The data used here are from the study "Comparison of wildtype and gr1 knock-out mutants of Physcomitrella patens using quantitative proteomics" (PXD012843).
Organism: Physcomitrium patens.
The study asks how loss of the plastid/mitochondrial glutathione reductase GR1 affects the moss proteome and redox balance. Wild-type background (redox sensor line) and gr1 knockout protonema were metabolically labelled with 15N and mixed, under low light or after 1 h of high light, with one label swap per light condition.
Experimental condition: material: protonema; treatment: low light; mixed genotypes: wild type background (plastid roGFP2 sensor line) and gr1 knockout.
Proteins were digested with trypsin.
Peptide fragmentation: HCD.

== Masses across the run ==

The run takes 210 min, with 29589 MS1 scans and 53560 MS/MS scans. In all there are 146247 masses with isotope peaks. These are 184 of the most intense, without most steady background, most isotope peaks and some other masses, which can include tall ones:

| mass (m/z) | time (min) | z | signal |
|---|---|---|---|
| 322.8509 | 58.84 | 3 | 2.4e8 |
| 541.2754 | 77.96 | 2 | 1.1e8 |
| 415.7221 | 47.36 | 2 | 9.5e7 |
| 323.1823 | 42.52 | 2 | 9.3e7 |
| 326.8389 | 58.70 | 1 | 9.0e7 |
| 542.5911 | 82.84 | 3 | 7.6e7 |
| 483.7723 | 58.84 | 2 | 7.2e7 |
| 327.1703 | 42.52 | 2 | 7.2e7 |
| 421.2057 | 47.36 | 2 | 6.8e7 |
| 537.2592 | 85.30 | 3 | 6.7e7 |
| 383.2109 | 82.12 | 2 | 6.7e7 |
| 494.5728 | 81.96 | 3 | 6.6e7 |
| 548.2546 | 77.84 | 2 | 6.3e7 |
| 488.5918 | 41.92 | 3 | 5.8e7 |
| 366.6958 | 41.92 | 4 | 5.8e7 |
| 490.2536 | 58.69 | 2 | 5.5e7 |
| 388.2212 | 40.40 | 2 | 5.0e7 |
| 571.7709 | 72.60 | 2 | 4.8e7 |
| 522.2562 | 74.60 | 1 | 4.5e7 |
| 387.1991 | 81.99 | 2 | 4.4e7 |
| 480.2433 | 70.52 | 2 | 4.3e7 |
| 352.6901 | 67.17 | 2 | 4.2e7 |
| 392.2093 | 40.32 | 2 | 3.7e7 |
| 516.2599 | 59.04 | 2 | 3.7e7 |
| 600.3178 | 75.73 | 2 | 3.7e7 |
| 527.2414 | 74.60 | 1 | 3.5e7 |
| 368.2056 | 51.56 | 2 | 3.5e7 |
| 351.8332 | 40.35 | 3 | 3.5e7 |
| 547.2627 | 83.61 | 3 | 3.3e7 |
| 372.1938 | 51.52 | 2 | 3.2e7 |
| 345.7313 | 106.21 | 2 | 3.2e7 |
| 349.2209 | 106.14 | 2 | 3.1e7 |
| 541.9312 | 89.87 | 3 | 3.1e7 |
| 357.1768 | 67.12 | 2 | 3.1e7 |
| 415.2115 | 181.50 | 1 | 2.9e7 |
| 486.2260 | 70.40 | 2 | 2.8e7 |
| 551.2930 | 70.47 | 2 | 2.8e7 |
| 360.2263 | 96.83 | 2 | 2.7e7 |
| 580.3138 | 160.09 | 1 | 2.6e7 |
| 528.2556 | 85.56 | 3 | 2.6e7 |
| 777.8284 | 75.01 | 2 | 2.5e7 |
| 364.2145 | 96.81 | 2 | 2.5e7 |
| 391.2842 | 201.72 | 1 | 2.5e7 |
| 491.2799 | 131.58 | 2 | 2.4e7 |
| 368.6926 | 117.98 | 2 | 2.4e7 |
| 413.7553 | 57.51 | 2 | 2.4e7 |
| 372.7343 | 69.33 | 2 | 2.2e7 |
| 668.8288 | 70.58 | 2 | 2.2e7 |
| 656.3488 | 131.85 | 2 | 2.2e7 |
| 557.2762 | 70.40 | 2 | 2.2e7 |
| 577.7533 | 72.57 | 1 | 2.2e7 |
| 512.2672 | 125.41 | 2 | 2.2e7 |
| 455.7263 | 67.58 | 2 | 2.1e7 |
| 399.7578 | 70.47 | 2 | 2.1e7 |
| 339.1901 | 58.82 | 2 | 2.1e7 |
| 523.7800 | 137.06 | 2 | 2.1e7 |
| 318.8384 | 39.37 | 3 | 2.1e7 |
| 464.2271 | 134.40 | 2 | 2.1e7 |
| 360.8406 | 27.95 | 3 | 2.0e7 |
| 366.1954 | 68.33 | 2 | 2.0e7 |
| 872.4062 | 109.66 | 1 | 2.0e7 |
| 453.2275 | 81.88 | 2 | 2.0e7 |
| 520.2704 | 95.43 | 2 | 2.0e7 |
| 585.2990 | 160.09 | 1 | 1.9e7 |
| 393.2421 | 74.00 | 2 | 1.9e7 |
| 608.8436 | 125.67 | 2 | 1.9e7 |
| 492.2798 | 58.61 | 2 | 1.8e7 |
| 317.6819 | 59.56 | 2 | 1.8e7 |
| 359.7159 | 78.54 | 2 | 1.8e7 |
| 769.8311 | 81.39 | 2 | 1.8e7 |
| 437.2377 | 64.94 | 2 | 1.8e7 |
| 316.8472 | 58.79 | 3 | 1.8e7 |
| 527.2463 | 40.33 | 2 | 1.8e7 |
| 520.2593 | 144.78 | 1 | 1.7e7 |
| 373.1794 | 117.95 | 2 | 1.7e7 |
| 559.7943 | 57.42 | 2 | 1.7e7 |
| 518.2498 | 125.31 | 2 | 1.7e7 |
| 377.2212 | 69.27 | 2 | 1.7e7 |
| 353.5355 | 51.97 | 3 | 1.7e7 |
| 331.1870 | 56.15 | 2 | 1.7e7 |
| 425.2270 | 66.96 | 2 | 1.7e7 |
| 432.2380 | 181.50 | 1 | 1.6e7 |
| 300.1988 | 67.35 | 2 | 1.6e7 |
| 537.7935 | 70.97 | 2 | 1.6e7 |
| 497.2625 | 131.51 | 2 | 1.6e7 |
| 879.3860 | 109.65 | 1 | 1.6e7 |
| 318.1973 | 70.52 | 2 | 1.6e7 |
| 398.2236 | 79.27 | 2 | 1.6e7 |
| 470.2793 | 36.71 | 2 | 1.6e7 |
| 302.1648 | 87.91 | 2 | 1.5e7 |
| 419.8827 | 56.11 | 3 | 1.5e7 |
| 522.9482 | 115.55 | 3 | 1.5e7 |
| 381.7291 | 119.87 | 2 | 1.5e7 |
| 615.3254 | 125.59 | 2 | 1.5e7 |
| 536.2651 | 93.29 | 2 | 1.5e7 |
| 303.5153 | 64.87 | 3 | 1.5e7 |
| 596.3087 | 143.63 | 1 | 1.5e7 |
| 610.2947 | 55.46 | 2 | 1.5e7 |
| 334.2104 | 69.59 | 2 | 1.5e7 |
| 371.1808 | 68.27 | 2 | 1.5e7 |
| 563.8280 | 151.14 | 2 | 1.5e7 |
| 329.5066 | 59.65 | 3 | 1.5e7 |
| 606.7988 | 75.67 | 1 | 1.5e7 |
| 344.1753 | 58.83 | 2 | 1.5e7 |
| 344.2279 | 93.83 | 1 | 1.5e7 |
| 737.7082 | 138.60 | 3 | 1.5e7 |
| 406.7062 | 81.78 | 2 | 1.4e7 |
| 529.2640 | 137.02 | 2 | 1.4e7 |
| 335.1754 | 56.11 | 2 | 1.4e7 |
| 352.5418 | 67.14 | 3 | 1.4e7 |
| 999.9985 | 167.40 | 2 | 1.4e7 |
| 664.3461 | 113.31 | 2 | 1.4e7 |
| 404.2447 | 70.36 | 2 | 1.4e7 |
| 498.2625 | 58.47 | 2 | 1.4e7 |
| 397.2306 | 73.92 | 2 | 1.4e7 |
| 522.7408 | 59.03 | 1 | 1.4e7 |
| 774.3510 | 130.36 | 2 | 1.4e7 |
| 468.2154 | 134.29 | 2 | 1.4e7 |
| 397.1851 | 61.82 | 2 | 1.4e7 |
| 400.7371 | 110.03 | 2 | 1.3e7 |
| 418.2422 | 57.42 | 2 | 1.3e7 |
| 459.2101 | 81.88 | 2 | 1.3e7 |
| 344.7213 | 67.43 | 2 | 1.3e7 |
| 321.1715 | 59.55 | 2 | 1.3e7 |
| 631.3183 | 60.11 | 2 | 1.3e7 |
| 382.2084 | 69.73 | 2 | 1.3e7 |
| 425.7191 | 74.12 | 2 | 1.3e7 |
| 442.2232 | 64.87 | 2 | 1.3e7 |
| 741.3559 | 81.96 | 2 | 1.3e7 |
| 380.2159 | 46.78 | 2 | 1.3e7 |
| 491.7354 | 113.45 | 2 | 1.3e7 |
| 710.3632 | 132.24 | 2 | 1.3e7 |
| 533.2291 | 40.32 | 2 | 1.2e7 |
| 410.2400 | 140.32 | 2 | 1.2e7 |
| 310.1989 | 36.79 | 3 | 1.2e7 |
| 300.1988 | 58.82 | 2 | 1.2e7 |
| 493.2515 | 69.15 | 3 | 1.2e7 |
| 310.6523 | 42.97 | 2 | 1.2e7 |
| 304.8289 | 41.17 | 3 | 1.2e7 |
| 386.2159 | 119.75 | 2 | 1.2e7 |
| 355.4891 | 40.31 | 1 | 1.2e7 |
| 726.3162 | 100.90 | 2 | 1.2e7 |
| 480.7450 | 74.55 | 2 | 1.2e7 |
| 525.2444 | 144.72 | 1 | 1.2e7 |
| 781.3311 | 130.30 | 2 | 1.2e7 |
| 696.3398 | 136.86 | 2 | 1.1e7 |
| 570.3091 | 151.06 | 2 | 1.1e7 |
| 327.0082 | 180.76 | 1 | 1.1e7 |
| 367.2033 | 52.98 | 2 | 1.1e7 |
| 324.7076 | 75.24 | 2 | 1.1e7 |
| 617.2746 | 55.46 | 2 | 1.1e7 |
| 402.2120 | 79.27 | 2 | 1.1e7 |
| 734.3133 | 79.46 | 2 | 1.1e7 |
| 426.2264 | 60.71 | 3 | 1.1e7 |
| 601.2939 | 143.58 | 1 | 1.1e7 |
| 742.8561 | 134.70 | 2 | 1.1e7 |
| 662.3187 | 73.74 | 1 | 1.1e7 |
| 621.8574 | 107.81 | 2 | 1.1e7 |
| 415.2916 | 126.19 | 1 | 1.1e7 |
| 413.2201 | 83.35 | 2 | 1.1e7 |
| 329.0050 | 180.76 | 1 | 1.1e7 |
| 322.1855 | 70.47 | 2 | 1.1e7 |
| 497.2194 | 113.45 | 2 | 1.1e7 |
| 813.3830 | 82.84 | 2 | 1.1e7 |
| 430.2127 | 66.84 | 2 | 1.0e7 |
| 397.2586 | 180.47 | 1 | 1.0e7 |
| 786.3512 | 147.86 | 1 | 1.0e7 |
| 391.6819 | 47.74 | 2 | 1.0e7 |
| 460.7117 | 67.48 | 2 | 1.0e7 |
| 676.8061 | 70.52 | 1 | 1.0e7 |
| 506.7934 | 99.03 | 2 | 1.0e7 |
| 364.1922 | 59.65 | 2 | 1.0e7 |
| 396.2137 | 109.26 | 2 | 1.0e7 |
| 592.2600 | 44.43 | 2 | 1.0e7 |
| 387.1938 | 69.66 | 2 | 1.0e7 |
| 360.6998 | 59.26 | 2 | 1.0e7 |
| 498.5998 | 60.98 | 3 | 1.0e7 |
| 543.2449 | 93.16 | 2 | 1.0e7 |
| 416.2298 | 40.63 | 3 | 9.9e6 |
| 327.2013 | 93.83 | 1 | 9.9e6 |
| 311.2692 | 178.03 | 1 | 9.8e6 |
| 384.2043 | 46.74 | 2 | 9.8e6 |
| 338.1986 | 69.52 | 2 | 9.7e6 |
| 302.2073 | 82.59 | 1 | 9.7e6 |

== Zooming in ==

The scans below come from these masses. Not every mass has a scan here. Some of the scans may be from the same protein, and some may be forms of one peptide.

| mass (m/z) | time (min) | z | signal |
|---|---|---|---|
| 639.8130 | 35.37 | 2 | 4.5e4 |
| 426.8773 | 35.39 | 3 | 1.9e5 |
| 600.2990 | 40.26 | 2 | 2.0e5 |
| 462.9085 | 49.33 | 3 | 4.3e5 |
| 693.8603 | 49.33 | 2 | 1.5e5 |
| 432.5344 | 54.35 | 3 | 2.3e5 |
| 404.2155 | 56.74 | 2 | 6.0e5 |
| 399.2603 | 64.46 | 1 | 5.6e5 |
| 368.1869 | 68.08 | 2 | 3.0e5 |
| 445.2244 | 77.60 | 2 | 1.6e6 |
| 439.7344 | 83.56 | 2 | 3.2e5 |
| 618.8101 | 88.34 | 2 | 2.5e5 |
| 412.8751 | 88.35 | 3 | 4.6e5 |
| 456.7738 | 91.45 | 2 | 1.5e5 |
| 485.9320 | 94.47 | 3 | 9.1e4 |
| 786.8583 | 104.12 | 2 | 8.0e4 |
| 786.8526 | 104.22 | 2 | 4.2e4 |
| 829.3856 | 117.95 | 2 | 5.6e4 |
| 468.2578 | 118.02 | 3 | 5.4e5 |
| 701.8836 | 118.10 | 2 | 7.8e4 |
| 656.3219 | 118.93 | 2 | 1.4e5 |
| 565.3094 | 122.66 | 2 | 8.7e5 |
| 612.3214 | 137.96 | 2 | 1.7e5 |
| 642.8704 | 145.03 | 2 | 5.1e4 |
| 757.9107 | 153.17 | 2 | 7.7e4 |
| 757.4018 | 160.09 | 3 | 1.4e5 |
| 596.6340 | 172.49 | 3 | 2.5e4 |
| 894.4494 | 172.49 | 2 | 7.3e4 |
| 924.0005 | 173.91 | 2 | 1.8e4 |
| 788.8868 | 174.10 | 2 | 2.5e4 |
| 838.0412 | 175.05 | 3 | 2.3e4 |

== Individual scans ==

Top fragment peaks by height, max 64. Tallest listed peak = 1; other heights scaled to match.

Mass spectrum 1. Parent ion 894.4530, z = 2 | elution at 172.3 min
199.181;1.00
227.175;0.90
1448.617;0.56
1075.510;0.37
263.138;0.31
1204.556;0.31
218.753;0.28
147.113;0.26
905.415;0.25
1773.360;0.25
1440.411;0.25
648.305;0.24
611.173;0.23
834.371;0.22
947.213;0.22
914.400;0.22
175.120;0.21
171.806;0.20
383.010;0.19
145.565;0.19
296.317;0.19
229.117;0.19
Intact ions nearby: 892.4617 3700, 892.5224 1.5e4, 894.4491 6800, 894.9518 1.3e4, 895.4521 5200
Rank 1: ILIDEEGLAWDEAWK (0.90)
Source protein: Alpha-1,4 glucan phosphorylase (LOC112283391, A9TAP8)
Assigned peaks:
* 147.113 = y1
* 648.305 = y5
* 834.371 = y6
* 905.415 = y7
* 1075.510 = y9
* 1204.556 = y10
* 1448.617 = y12
* 227.175 = b2
* 199.181 = a2
* 229.117 = internal ID

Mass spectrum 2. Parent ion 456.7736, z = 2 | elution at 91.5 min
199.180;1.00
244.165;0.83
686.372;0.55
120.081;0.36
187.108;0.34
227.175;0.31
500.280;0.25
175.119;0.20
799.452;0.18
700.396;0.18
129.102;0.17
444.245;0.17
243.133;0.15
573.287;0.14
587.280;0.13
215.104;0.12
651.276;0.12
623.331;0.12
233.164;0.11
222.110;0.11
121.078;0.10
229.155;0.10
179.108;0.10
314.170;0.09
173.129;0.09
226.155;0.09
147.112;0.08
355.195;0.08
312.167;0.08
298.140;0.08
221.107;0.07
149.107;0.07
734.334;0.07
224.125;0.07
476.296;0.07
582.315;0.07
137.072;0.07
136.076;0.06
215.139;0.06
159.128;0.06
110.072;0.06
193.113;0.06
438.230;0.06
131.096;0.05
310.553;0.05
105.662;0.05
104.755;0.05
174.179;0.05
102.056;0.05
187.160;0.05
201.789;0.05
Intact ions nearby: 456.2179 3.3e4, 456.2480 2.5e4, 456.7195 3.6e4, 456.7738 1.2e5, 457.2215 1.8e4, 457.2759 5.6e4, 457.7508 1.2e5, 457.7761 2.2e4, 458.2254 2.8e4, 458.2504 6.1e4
Rank 1: LLLEAEPK (0.99)
Source protein: Aldehyde dehydrogenase domain-containing protein (LOC112282856, A9S190)
Assigned peaks:
* 147.112 = y1
* 244.165 = y2
* 444.245 = y4
* 573.287 = y5
* 686.372 = y6
* 799.452 = y7
* 227.175 = b2
* 129.102 = y1-H2O
* 226.155 = y2-H2O
* 355.195 = y3-H2O
* 199.180 = a2
* 215.139 = internal LE-CO
* 243.133 = internal LE
* 298.140 = internal AEP
* 314.170 = internal LEA
* 102.056 = imm. E

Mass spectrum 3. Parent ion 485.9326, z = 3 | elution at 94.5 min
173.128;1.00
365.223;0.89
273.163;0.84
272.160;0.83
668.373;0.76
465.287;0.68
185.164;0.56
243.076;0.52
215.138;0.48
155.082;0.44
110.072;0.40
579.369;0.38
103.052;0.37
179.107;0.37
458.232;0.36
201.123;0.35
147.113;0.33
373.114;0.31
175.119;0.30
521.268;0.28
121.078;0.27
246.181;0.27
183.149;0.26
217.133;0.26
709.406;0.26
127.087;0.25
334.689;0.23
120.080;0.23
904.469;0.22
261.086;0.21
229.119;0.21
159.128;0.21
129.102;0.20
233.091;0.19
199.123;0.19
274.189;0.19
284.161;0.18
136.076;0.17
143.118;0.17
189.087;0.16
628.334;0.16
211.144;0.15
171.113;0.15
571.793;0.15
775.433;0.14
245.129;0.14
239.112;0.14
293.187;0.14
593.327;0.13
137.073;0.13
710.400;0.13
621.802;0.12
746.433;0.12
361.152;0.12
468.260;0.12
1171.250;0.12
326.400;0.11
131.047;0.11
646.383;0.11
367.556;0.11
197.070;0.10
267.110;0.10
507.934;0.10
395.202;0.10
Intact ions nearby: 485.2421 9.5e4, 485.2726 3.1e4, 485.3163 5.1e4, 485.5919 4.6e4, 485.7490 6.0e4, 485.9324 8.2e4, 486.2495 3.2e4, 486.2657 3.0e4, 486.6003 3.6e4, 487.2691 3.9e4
Rank 1: SLLTHEEGVTTLR (0.98)
Source protein: RNA helicase (LOC112275960, A0A2K1KZV6)
Assigned peaks:
* 175.119 = y1
* 646.383 = y6
* 775.433 = y7
* 904.469 = y8
* 521.268 = y9++
* 571.793 = y10++
* 628.334 = y11++
* 201.123 = b2
* 173.128 = a2
* 110.072 = imm. H

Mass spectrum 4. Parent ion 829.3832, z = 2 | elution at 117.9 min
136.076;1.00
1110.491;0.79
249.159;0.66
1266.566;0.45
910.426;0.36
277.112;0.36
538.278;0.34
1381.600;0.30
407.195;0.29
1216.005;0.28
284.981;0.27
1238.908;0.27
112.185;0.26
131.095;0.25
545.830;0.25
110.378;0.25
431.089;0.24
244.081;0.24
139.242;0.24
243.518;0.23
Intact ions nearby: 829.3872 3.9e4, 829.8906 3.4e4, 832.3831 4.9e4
Rank 1: IYDGVAEDQEDYIK (0.90)
Source protein: Lycopene epsilon-cyclase (LOC112284858, A0A2K1KBT3)
Assigned peaks:
* 538.278 = y4
* 910.426 = y7
* 1110.491 = y9
* 1266.566 = y11
* 1381.600 = y12
* 249.159 = a2
* 136.076 = imm. Y

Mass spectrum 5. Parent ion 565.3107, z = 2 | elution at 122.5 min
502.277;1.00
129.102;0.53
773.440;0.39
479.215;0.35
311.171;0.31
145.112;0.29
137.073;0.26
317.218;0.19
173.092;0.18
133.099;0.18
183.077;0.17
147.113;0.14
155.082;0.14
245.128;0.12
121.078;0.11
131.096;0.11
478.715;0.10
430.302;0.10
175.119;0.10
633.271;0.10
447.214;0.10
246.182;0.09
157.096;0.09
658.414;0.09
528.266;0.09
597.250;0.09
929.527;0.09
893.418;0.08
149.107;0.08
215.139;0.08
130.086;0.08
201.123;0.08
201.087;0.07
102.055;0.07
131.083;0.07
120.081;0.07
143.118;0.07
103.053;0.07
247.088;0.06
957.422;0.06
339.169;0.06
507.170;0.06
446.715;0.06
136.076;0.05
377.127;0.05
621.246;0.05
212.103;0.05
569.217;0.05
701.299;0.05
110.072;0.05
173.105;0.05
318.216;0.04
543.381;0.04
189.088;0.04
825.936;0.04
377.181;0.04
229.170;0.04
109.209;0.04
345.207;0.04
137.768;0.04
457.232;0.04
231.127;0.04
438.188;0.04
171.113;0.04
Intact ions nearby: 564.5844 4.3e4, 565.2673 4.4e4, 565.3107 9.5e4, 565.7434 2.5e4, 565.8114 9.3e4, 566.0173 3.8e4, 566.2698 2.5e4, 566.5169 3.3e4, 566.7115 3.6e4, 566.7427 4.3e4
Rank 1: EAGVDDIIAVK (0.99)
Source protein: 6-phosphogluconate dehydrogenase, decarboxylating (LOC112292009, A9SCV7)
Assigned peaks:
* 147.113 = y1
* 246.182 = y2
* 317.218 = y3
* 430.302 = y4
* 543.381 = y5
* 658.414 = y6
* 773.440 = y7
* 929.527 = y9
* 201.087 = b2
* 129.102 = y1-H2O
* 130.086 = y1-NH3
* 183.077 = b2-H2O
* 339.169 = b4-H2O
* 569.217 = b6-H2O
* 102.055 = a1
* 173.092 = a2
* 457.232 = internal DDII

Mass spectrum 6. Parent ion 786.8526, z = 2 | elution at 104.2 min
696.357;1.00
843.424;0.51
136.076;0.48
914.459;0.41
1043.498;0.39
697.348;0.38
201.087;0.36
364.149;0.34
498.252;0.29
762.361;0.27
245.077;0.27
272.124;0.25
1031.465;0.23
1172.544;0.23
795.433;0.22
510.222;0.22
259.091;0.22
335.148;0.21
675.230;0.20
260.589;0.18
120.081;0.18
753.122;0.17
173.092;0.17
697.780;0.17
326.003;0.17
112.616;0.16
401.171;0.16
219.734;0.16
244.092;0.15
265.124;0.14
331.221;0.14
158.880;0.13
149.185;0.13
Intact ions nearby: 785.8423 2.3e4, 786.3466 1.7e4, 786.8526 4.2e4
Rank 1: VGDEEEAFPTTYSK (0.90)
Source protein: Formamidopyrimidine-DNA glycosylase catalytic domain-containing protein (LOC112285495, A0A2K1K8K5)
Assigned peaks:
* 498.252 = y4
* 696.357 = y6
* 843.424 = y7
* 914.459 = y8
* 1043.498 = y9
* 1172.544 = y10
* 272.124 = b3
* 401.171 = b4
* 173.092 = internal EA-CO
* 201.087 = internal EA
* 245.077 = internal DE
* 259.091 = internal EE
* 120.081 = imm. F
* 136.076 = imm. Y

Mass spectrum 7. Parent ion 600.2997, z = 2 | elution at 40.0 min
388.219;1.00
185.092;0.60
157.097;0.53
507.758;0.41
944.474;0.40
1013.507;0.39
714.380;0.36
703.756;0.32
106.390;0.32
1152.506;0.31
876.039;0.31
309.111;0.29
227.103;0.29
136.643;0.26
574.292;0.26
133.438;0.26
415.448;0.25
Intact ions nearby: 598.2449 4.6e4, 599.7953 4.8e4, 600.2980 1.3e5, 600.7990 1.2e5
Rank 1: SPATESPAAPGSK (0.90)
Source protein: Formamidopyrimidine-DNA glycosylase catalytic domain-containing protein (LOC112285495, A0A2K1K8K5)
Assigned peaks:
* 388.219 = y4
* 714.380 = y8
* 944.474 = y10
* 185.092 = b2
* 157.097 = a2

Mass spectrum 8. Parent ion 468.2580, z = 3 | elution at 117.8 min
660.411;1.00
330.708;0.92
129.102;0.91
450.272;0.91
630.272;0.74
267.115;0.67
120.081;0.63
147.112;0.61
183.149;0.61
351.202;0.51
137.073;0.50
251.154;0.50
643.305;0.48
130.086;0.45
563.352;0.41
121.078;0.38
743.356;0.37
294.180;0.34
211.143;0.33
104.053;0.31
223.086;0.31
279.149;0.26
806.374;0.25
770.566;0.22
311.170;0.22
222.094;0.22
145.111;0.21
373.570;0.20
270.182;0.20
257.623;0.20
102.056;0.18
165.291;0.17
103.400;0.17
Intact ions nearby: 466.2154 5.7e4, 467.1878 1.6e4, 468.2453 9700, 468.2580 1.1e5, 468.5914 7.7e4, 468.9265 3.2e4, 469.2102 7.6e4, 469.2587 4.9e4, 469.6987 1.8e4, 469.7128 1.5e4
Rank 1: AKEEGDLPLVGFK (0.99)
Source protein: 6-phosphogluconate dehydrogenase, decarboxylating (LOC112292009, A9SCV7)
Assigned peaks:
* 147.112 = y1
* 294.180 = y2
* 351.202 = y3
* 450.272 = y4
* 563.352 = y5
* 660.411 = y6
* 330.708 = y6++
* 630.272 = b6
* 743.356 = b7
* 129.102 = y1-H2O
* 130.086 = y1-NH3
* 311.170 = b3-H2O
* 183.149 = internal LP-CO
* 211.143 = internal LP
* 270.182 = internal LVG
* 102.056 = imm. E
* 120.081 = imm. F

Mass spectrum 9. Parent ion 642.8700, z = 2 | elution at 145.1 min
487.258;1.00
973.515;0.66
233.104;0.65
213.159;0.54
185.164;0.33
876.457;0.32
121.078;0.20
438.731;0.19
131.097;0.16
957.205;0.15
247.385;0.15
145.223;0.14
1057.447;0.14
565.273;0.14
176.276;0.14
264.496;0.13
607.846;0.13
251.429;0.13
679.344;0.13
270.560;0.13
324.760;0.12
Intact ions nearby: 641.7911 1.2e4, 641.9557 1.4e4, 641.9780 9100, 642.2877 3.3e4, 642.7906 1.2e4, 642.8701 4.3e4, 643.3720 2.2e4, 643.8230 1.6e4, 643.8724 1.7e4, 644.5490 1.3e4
Rank 1: VIVPPTLGFGER (0.90)
Source protein: peptidylprolyl isomerase (LOC112293074, A0A2K1J8B9)
Assigned peaks:
* 565.273 = y5
* 876.457 = y8
* 438.731 = y8++
* 973.515 = y9
* 487.258 = y9++
* 213.159 = b2
* 185.164 = a2

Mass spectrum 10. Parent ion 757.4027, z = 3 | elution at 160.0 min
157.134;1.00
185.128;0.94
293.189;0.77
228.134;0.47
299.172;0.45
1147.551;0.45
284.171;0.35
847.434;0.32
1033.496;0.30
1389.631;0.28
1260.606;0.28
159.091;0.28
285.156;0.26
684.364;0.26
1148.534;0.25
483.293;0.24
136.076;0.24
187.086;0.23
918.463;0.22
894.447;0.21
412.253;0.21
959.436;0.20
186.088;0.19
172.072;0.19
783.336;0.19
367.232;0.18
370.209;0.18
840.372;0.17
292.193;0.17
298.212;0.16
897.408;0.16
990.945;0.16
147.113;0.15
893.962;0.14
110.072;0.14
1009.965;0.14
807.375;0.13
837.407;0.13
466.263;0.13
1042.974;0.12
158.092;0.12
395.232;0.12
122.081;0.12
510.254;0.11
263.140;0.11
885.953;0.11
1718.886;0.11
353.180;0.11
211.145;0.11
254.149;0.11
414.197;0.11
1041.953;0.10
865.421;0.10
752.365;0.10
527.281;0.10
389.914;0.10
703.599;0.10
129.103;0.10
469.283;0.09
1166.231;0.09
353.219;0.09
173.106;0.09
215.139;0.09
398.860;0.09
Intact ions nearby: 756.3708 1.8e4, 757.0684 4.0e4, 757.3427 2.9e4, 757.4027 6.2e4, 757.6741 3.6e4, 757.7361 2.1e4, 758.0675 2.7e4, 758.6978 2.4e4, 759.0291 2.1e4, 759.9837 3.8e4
Rank 1: ALLNAIGNLELNDAYSEALHK with an M+1 precursor (0.99)
Source protein: Alpha-1,4 glucan phosphorylase (LOC112283391, A9TAP8)
Assigned peaks:
* 147.113 = y1
* 284.171 = y2
* 299.172 = y5++
* 684.364 = y6
* 847.434 = y7
* 918.463 = y8
* 1033.496 = y9
* 1147.551 = y10
* 1260.606 = y11
* 837.407 = y15++
* 893.962 = y16++
* 185.128 = b2
* 298.212 = b3
* 412.253 = b4
* 483.293 = b5
* 129.103 = y1-H2O
* 395.232 = b4-NH3
* 466.263 = b5-NH3
* 157.134 = a2
* 158.092 = internal NA-CO
* 172.072 = internal GN
* 186.088 = internal NA
* 228.134 = internal LN
* 285.156 = internal IGN
* 414.197 = internal GNLE
* 110.072 = imm. H
* 136.076 = imm. Y

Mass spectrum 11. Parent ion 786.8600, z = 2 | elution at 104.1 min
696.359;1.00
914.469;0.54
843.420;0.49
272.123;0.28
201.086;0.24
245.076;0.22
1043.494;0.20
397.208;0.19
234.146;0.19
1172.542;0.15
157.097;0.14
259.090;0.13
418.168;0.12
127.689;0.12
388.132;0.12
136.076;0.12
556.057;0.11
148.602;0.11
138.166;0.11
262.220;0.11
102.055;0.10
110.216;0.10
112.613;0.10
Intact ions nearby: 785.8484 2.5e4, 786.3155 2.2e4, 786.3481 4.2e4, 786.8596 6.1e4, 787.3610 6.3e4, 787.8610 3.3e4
The same precursor as scan 6 and at about the same time. The peaks in common include that scan's b3, y6, y7, y8, y9 and y10.
Rank 1: VGDEEEAFPTTYSK (0.99)
Source protein: Formamidopyrimidine-DNA glycosylase catalytic domain-containing protein (LOC112285495, A0A2K1K8K5)
Assigned peaks:
* 234.146 = y2
* 397.208 = y3
* 696.359 = y6
* 843.420 = y7
* 914.469 = y8
* 1043.494 = y9
* 1172.542 = y10
* 157.097 = b2
* 272.123 = b3
* 201.086 = internal EA
* 245.076 = internal DE
* 259.090 = internal EE
* 388.132 = internal EEE
* 102.055 = imm. E
* 136.076 = imm. Y

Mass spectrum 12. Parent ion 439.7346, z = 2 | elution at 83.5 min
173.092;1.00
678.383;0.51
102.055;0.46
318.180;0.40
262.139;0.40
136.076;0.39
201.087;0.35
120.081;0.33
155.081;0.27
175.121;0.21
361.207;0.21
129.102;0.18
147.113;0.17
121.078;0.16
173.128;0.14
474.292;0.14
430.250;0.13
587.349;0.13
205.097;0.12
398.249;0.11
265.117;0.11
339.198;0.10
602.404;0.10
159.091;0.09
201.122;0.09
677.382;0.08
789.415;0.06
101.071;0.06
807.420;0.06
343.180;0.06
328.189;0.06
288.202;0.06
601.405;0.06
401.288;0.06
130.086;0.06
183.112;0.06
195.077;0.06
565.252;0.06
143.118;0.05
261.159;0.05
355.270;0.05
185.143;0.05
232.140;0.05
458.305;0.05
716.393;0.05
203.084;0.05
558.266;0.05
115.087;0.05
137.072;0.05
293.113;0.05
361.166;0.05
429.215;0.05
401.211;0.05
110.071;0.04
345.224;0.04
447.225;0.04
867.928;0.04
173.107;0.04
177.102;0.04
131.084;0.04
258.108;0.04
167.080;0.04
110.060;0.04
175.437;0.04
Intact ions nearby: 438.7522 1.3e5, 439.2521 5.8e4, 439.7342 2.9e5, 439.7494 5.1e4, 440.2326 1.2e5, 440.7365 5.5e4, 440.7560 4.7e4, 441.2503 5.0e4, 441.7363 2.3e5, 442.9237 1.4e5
Rank 1: AEGFLVDK (0.99)
Source protein: 6-phosphogluconate dehydrogenase, decarboxylating (LOC112292009, A9SCV7)
Assigned peaks:
* 147.113 = y1
* 262.139 = y2
* 361.207 = y3
* 474.292 = y4
* 678.383 = y6
* 807.420 = y7
* 201.087 = b2
* 258.108 = b3
* 129.102 = y1-H2O
* 130.086 = y1-NH3
* 789.415 = y7-H2O
* 173.092 = a2
* 177.102 = internal GF-CO
* 205.097 = internal GF
* 261.159 = internal FL
* 318.180 = internal GFL
* 447.225 = internal EGFL
* 102.055 = imm. E
* 120.081 = imm. F

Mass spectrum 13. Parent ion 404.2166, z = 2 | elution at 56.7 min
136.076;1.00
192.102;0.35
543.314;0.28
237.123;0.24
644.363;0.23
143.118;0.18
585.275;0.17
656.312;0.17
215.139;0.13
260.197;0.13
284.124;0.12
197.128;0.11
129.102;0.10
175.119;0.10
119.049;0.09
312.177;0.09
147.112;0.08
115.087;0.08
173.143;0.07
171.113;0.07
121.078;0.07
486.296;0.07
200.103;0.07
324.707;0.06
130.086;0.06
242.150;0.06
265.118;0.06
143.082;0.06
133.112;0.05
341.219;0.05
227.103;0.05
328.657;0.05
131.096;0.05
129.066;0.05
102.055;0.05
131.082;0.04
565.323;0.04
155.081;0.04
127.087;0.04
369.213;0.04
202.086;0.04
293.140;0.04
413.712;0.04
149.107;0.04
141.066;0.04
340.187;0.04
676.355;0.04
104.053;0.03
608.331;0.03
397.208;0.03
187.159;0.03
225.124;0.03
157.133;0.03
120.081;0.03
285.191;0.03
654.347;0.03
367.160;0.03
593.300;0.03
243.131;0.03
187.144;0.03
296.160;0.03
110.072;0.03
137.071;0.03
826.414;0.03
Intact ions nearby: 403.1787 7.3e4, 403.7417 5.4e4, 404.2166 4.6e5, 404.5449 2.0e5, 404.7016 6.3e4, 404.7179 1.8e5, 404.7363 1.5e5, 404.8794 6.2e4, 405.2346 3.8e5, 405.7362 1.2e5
Rank 1: YTGPELK (0.98)
Source protein: Formamidopyrimidine-DNA glycosylase catalytic domain-containing protein (LOC112285495, A0A2K1K8K5)
Assigned peaks:
* 147.112 = y1
* 260.197 = y2
* 486.296 = y4
* 543.314 = y5
* 644.363 = y6
* 265.118 = b2
* 129.102 = y1-H2O
* 130.086 = y1-NH3
* 237.123 = a2
* 284.124 = internal GPE
* 340.187 = internal PEL
* 397.208 = internal GPEL
* 102.055 = imm. E
* 136.076 = imm. Y

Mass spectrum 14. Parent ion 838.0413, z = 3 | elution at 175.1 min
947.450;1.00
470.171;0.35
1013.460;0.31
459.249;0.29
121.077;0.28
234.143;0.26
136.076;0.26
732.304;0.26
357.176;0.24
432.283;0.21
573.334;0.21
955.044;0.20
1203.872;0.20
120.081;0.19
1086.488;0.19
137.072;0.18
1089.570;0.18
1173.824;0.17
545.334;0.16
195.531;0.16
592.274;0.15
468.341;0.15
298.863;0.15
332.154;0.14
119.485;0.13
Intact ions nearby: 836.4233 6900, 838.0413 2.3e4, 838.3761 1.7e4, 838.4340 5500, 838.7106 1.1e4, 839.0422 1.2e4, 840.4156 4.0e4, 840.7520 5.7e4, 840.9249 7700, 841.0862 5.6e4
Rank 1: N(+0.98)GPSMMPGGTEEAYHYIEDVVSK (0.60); or something unlisted (0.40)
Source protein: 6-phosphogluconate dehydrogenase, decarboxylating (LOC112292009, A9SCV7), if the peptide is right
Assigned peaks:
* 234.143 = y2
* 432.283 = y4
* 1089.570 = y9
* 947.450 = y17++
* 470.171 = b5-H2O
* 136.076 = imm. Y

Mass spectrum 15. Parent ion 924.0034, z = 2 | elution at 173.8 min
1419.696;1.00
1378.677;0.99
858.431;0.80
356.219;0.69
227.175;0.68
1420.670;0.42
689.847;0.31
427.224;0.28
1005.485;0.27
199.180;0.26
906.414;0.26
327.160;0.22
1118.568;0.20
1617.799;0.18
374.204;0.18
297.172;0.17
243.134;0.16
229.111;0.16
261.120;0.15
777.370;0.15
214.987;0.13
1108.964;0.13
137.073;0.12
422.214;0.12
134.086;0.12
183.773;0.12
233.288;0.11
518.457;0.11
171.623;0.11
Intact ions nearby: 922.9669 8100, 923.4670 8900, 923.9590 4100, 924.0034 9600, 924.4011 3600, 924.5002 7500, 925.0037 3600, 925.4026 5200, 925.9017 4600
Rank 1: ILELPYLVESDTLEGR (0.90)
Source protein: Phosphoglycerate kinase (LOC112287899, A9TR23)
Assigned peaks:
* 777.370 = y7
* 906.414 = y8
* 1005.485 = y9
* 1118.568 = y10
* 1378.677 = y12
* 689.847 = y12++
* 227.175 = b2
* 356.219 = b3
* 858.431 = y15-H2O++
* 199.180 = a2
* 243.134 = internal LE
* 374.204 = internal LPY

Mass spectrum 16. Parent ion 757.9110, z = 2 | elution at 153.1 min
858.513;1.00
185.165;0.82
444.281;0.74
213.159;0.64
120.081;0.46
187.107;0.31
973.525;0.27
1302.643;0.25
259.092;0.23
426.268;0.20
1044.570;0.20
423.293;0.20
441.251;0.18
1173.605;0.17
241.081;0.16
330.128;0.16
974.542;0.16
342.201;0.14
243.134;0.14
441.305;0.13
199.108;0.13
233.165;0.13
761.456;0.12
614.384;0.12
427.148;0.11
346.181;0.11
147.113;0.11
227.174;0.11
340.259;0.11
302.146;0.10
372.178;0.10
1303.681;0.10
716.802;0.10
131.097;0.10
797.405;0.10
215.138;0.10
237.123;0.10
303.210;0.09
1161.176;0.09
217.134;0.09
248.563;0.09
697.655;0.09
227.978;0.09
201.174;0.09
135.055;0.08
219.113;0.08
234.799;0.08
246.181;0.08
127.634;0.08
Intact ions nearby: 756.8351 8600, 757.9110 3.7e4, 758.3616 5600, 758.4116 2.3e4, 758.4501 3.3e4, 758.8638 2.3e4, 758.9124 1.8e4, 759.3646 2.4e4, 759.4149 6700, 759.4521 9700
Rank 1: VLEEADPFGLPTVK (0.99)
Source protein: Phosphoglycerate kinase (LOC112287899, A9TR23)
Assigned peaks:
* 147.113 = y1
* 246.181 = y2
* 444.281 = y4
* 614.384 = y6
* 761.456 = y7
* 858.513 = y8
* 973.525 = y9
* 1044.570 = y10
* 1173.605 = y11
* 1302.643 = y12
* 213.159 = b2
* 342.201 = b3
* 426.268 = y4-H2O
* 185.165 = a2
* 199.108 = internal PT
* 215.138 = internal LE-CO
* 241.081 = internal EE-H2O
* 243.134 = internal LE
* 259.092 = internal EE
* 330.128 = internal EEA
* 372.178 = internal LEE
* 120.081 = imm. F

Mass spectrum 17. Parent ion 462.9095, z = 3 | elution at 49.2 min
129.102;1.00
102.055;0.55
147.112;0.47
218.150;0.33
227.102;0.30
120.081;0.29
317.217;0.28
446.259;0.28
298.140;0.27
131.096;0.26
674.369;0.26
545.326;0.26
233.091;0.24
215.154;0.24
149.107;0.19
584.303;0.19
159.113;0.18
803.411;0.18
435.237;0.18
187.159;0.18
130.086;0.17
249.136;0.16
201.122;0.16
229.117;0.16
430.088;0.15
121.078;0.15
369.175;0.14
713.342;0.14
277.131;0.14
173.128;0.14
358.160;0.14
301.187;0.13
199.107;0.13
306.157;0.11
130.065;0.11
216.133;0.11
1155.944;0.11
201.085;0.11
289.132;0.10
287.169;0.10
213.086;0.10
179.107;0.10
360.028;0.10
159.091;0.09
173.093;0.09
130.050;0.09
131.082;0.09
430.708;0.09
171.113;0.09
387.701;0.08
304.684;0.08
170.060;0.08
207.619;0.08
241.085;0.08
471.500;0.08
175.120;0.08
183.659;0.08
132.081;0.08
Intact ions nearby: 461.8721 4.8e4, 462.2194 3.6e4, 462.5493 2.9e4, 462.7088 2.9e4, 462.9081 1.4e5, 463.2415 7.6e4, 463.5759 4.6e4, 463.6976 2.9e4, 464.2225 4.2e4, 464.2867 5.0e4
Rank 1: SKPEAAEEVEVAK (0.99)
Source protein: Formamidopyrimidine-DNA glycosylase catalytic domain-containing protein (LOC112285495, A0A2K1K8K5)
Assigned peaks:
* 147.112 = y1
* 218.150 = y2
* 317.217 = y3
* 159.113 = y3++
* 446.259 = y4
* 545.326 = y5
* 674.369 = y6
* 803.411 = y7
* 216.133 = b2
* 584.303 = b6
* 713.342 = b7
* 129.102 = y1-H2O
* 130.086 = y1-NH3
* 201.122 = y2-NH3
* 199.107 = b2-NH3
* 298.140 = internal PEA
* 358.160 = internal EEV
* 369.175 = internal PEAA
* 102.055 = imm. E

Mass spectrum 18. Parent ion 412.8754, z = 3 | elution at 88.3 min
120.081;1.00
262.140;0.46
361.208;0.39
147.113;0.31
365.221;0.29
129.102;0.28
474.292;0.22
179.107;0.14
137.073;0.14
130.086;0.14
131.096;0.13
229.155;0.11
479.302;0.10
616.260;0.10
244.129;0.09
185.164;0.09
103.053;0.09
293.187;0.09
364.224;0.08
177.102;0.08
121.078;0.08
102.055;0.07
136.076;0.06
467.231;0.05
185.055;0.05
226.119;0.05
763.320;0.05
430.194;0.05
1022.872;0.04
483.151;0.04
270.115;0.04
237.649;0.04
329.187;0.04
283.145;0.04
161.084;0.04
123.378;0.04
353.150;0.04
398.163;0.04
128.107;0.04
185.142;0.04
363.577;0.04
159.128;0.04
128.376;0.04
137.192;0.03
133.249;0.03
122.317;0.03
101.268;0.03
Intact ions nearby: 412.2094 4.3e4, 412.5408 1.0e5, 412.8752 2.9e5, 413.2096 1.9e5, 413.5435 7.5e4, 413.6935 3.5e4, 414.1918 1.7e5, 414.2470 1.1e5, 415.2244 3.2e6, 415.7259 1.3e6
Relative to scan 12, the neutral mass is about 358.15 Da heavier. Shared peaks include scan 12's y1, y2, y3 and y4. Shifted by that mass: that scan's b3 to 616.260 (b6 here).
Rank 1: DDKAEGFLVDK (0.99)
Source protein: 6-phosphogluconate dehydrogenase, decarboxylating (LOC112292009, A9SCV7)
Assigned peaks:
* 147.113 = y1
* 262.140 = y2
* 361.208 = y3
* 474.292 = y4
* 237.649 = y4++
* 430.194 = b4
* 616.260 = b6
* 763.320 = b7
* 129.102 = y1-H2O
* 130.086 = y1-NH3
* 244.129 = y2-H2O
* 102.055 = imm. E
* 120.081 = imm. F

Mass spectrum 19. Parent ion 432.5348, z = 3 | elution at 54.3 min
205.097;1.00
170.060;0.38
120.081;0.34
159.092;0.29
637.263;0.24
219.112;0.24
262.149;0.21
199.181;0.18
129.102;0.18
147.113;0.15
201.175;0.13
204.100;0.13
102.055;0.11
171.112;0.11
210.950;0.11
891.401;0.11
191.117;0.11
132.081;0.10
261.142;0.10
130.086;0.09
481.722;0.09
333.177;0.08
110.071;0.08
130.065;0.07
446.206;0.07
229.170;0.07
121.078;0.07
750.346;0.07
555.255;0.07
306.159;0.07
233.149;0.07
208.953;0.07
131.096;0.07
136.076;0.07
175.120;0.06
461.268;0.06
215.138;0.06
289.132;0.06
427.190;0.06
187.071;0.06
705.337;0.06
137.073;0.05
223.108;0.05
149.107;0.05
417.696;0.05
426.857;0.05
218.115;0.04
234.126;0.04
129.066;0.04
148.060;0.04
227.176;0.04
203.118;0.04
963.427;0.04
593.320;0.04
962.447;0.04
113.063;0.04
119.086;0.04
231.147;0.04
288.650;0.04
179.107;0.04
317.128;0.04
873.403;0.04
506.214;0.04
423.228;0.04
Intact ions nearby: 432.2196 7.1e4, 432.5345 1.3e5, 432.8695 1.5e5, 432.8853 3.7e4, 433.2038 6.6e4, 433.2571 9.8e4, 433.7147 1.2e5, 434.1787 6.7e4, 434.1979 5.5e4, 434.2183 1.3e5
Rank 1: WFAGEEDKGEK (0.99)
Source protein: Phosphoglycerate kinase (LOC112287899, A9TR23)
Assigned peaks:
* 147.113 = y1
* 333.177 = y3
* 461.268 = y4
* 288.650 = y5++
* 705.337 = y6
* 417.696 = y7++
* 891.401 = y8
* 446.206 = y8++
* 962.447 = y9
* 481.722 = y9++
* 555.255 = y10++
* 963.427 = b8
* 129.102 = y1-H2O
* 130.086 = y1-NH3
* 873.403 = y8-H2O
* 306.159 = a2
* 426.857 = precursor-NH3+++
* 102.055 = imm. E
* 120.081 = imm. F
* 159.092 = imm. W
* 427.190 = precursor-NH3+++ 13C

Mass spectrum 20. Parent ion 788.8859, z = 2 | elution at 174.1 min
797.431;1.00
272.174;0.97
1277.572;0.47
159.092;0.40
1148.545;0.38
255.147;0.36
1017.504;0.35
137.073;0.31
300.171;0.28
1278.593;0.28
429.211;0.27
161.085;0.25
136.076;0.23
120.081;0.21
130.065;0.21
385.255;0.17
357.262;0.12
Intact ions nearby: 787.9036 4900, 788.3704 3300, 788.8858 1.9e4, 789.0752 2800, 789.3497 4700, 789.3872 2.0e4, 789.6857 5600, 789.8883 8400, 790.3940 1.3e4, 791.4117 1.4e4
Rank 1: WLEMGYPWEIPR (0.99)
Source protein: Alpha-1,4 glucan phosphorylase (LOC112283391, A9TAP8)
Assigned peaks:
* 272.174 = y2
* 385.255 = y3
* 797.431 = y6
* 1017.504 = y8
* 1148.545 = y9
* 300.171 = b2
* 429.211 = b3
* 255.147 = y2-NH3
* 136.076 = imm. Y
* 159.092 = imm. W

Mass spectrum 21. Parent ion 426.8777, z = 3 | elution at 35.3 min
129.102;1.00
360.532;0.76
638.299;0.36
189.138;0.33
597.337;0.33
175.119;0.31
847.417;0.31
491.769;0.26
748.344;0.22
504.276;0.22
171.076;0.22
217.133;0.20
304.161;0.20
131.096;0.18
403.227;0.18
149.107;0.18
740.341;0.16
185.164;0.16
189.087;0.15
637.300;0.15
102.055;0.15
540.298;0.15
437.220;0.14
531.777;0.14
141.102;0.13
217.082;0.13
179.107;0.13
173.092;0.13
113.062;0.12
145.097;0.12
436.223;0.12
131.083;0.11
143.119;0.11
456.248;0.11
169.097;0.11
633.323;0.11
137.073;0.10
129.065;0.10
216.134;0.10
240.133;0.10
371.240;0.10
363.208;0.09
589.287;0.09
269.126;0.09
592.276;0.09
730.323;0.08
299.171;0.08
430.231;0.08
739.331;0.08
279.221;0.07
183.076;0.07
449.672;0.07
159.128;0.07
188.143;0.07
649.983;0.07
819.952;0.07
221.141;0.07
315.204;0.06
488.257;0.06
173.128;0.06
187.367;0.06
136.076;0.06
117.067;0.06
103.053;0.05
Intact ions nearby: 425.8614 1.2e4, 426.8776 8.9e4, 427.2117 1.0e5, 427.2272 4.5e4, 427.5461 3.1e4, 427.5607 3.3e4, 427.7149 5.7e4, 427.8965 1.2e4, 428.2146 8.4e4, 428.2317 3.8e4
Rank 1: TDSKVDETVER (0.99)
Source protein: 6-phosphogluconate dehydrogenase, decarboxylating (LOC112292009, A9SCV7)
Assigned peaks:
* 175.119 = y1
* 304.161 = y2
* 403.227 = y3
* 504.276 = y4
* 633.323 = y5
* 748.344 = y6
* 847.417 = y7
* 488.257 = y8++
* 531.777 = y9++
* 589.287 = y10++
* 217.082 = b2
* 189.087 = a2
* 315.204 = internal SKV
* 430.231 = internal DSKV
* 102.055 = imm. E

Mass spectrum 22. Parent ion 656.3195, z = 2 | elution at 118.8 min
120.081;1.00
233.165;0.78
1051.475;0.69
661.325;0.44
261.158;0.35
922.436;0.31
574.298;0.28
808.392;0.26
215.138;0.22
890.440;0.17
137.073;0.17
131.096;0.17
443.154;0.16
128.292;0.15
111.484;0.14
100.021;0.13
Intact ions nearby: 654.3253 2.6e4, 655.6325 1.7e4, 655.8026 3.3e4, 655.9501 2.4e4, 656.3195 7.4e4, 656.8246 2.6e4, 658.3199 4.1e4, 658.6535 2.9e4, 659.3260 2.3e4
Rank 1: FLENFSGDQVR (0.99)
Source protein: Aldehyde dehydrogenase domain-containing protein (LOC112282856, A9S190)
Assigned peaks:
* 574.298 = y5
* 661.325 = y6
* 808.392 = y7
* 922.436 = y8
* 1051.475 = y9
* 261.158 = b2
* 233.165 = a2
* 120.081 = imm. F

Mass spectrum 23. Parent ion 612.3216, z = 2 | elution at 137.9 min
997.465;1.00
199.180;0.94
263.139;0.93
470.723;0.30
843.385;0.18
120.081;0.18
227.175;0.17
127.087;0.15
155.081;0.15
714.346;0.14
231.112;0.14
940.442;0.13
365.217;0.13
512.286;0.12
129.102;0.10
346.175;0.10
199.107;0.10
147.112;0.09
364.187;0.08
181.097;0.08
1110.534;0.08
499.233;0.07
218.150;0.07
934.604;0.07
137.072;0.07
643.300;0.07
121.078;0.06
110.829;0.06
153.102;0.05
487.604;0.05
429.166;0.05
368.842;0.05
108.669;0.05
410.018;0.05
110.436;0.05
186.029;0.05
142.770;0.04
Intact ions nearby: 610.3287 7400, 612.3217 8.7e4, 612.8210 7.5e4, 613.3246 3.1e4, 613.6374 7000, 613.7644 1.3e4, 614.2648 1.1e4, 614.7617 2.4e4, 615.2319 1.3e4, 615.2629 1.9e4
Rank 1: IIGPESDFFAK (0.99)
Source protein: T-complex protein 1 subunit alpha (LOC112288163, A9S0G1)
Assigned peaks:
* 147.112 = y1
* 218.150 = y2
* 365.217 = y3
* 512.286 = y4
* 714.346 = y6
* 843.385 = y7
* 940.442 = y8
* 470.723 = y8++
* 997.465 = y9
* 499.233 = y9++
* 1110.534 = y10
* 227.175 = b2
* 129.102 = y1-H2O
* 199.180 = a2
* 127.087 = internal GP-CO
* 155.081 = internal GP
* 120.081 = imm. F

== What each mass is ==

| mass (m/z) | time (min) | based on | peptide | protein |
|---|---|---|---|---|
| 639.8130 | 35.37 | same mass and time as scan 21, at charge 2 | TDSKVDETVER | 6-phosphogluconate dehydrogenase, decarboxylating (A9SCV7) |
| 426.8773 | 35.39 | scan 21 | TDSKVDETVER | 6-phosphogluconate dehydrogenase, decarboxylating (A9SCV7) |
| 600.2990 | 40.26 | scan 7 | SPATESPAAPGSK | Formamidopyrimidine-DNA glycosylase catalytic domain-containing protein (A0A2K1K8K5) |
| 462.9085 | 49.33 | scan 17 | SKPEAAEEVEVAK | Formamidopyrimidine-DNA glycosylase catalytic domain-containing protein (A0A2K1K8K5) |
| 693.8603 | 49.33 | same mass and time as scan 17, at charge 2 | SKPEAAEEVEVAK | Formamidopyrimidine-DNA glycosylase catalytic domain-containing protein (A0A2K1K8K5) |
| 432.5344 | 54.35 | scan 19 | WFAGEEDKGEK | Phosphoglycerate kinase (A9TR23) |
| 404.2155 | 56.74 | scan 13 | YTGPELK | Formamidopyrimidine-DNA glycosylase catalytic domain-containing protein (A0A2K1K8K5) |
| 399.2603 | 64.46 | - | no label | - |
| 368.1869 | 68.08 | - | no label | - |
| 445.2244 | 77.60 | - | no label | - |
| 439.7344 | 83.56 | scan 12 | AEGFLVDK | 6-phosphogluconate dehydrogenase, decarboxylating (A9SCV7) |
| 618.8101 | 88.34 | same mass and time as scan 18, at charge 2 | DDKAEGFLVDK | 6-phosphogluconate dehydrogenase, decarboxylating (A9SCV7) |
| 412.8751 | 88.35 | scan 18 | DDKAEGFLVDK | 6-phosphogluconate dehydrogenase, decarboxylating (A9SCV7) |
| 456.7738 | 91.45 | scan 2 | LLLEAEPK | Aldehyde dehydrogenase domain-containing protein (A9S190) |
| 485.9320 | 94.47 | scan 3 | SLLTHEEGVTTLR | RNA helicase (A0A2K1KZV6) |
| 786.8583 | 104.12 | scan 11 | VGDEEEAFPTTYSK | Formamidopyrimidine-DNA glycosylase catalytic domain-containing protein (A0A2K1K8K5) |
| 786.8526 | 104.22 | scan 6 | VGDEEEAFPTTYSK | Formamidopyrimidine-DNA glycosylase catalytic domain-containing protein (A0A2K1K8K5) |
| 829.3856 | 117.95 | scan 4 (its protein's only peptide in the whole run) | IYDGVAEDQEDYIK | Lycopene epsilon-cyclase (A0A2K1KBT3) (rests on one peptide) |
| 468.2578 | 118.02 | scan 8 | AKEEGDLPLVGFK | 6-phosphogluconate dehydrogenase, decarboxylating (A9SCV7) |
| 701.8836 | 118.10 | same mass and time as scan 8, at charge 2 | AKEEGDLPLVGFK | 6-phosphogluconate dehydrogenase, decarboxylating (A9SCV7) |
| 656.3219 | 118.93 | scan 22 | FLENFSGDQVR | Aldehyde dehydrogenase domain-containing protein (A9S190) |
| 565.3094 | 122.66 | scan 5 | EAGVDDIIAVK | 6-phosphogluconate dehydrogenase, decarboxylating (A9SCV7) |
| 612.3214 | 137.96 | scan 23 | IIGPESDFFAK | T-complex protein 1 subunit alpha (A9S0G1) |
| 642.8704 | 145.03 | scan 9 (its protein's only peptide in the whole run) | VIVPPTLGFGER | peptidylprolyl isomerase (A0A2K1J8B9) (rests on one peptide) |
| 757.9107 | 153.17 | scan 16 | VLEEADPFGLPTVK | Phosphoglycerate kinase (A9TR23) |
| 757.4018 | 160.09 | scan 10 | ALLNAIGNLELNDAYSEALHK with an M+1 precursor | Alpha-1,4 glucan phosphorylase (A9TAP8) |
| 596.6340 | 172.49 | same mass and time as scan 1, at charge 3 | ILIDEEGLAWDEAWK | Alpha-1,4 glucan phosphorylase (A9TAP8) |
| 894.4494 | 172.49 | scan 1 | ILIDEEGLAWDEAWK | Alpha-1,4 glucan phosphorylase (A9TAP8) |
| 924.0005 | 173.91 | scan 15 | ILELPYLVESDTLEGR | Phosphoglycerate kinase (A9TR23) |
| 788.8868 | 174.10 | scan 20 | WLEMGYPWEIPR | Alpha-1,4 glucan phosphorylase (A9TAP8) |
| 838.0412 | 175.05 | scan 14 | N(+0.98)GPSMMPGGTEEAYHYIEDVVSK (uncertain) | 6-phosphogluconate dehydrogenase, decarboxylating (A9SCV7), if the peptide is right |

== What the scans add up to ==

- Scans 1, 10 and 20: 3 peptides of Alpha-1,4 glucan phosphorylase (LOC112283391, A9TAP8). These scans cover residues 173-193, 261-272 and 428-442 of its 975 residues.
- Scans 2 and 22: 2 peptides of Aldehyde dehydrogenase domain-containing protein (LOC112282856, A9S190). These scans cover residues 178-188 and 284-291 of its 571 residues.
- Scans 5, 8, 12, 18 and 21: 5 peptides of 6-phosphogluconate dehydrogenase, decarboxylating (LOC112292009, A9SCV7). These scans cover residues 43-66, 253-263 and 316-326 of its 500 residues. Scan 14 may belong here too.
- Scans 6, 7, 11, 13 and 17: 4 peptides of Formamidopyrimidine-DNA glycosylase catalytic domain-containing protein (LOC112285495, A0A2K1K8K5). These scans cover residues 97-110, 278-284, 352-364 and 439-451 of its 506 residues.
- Scans 15, 16 and 19: 3 peptides of Phosphoglycerate kinase (LOC112287899, A9TR23). These scans cover residues 170-180, 310-325 and 441-454 of its 474 residues.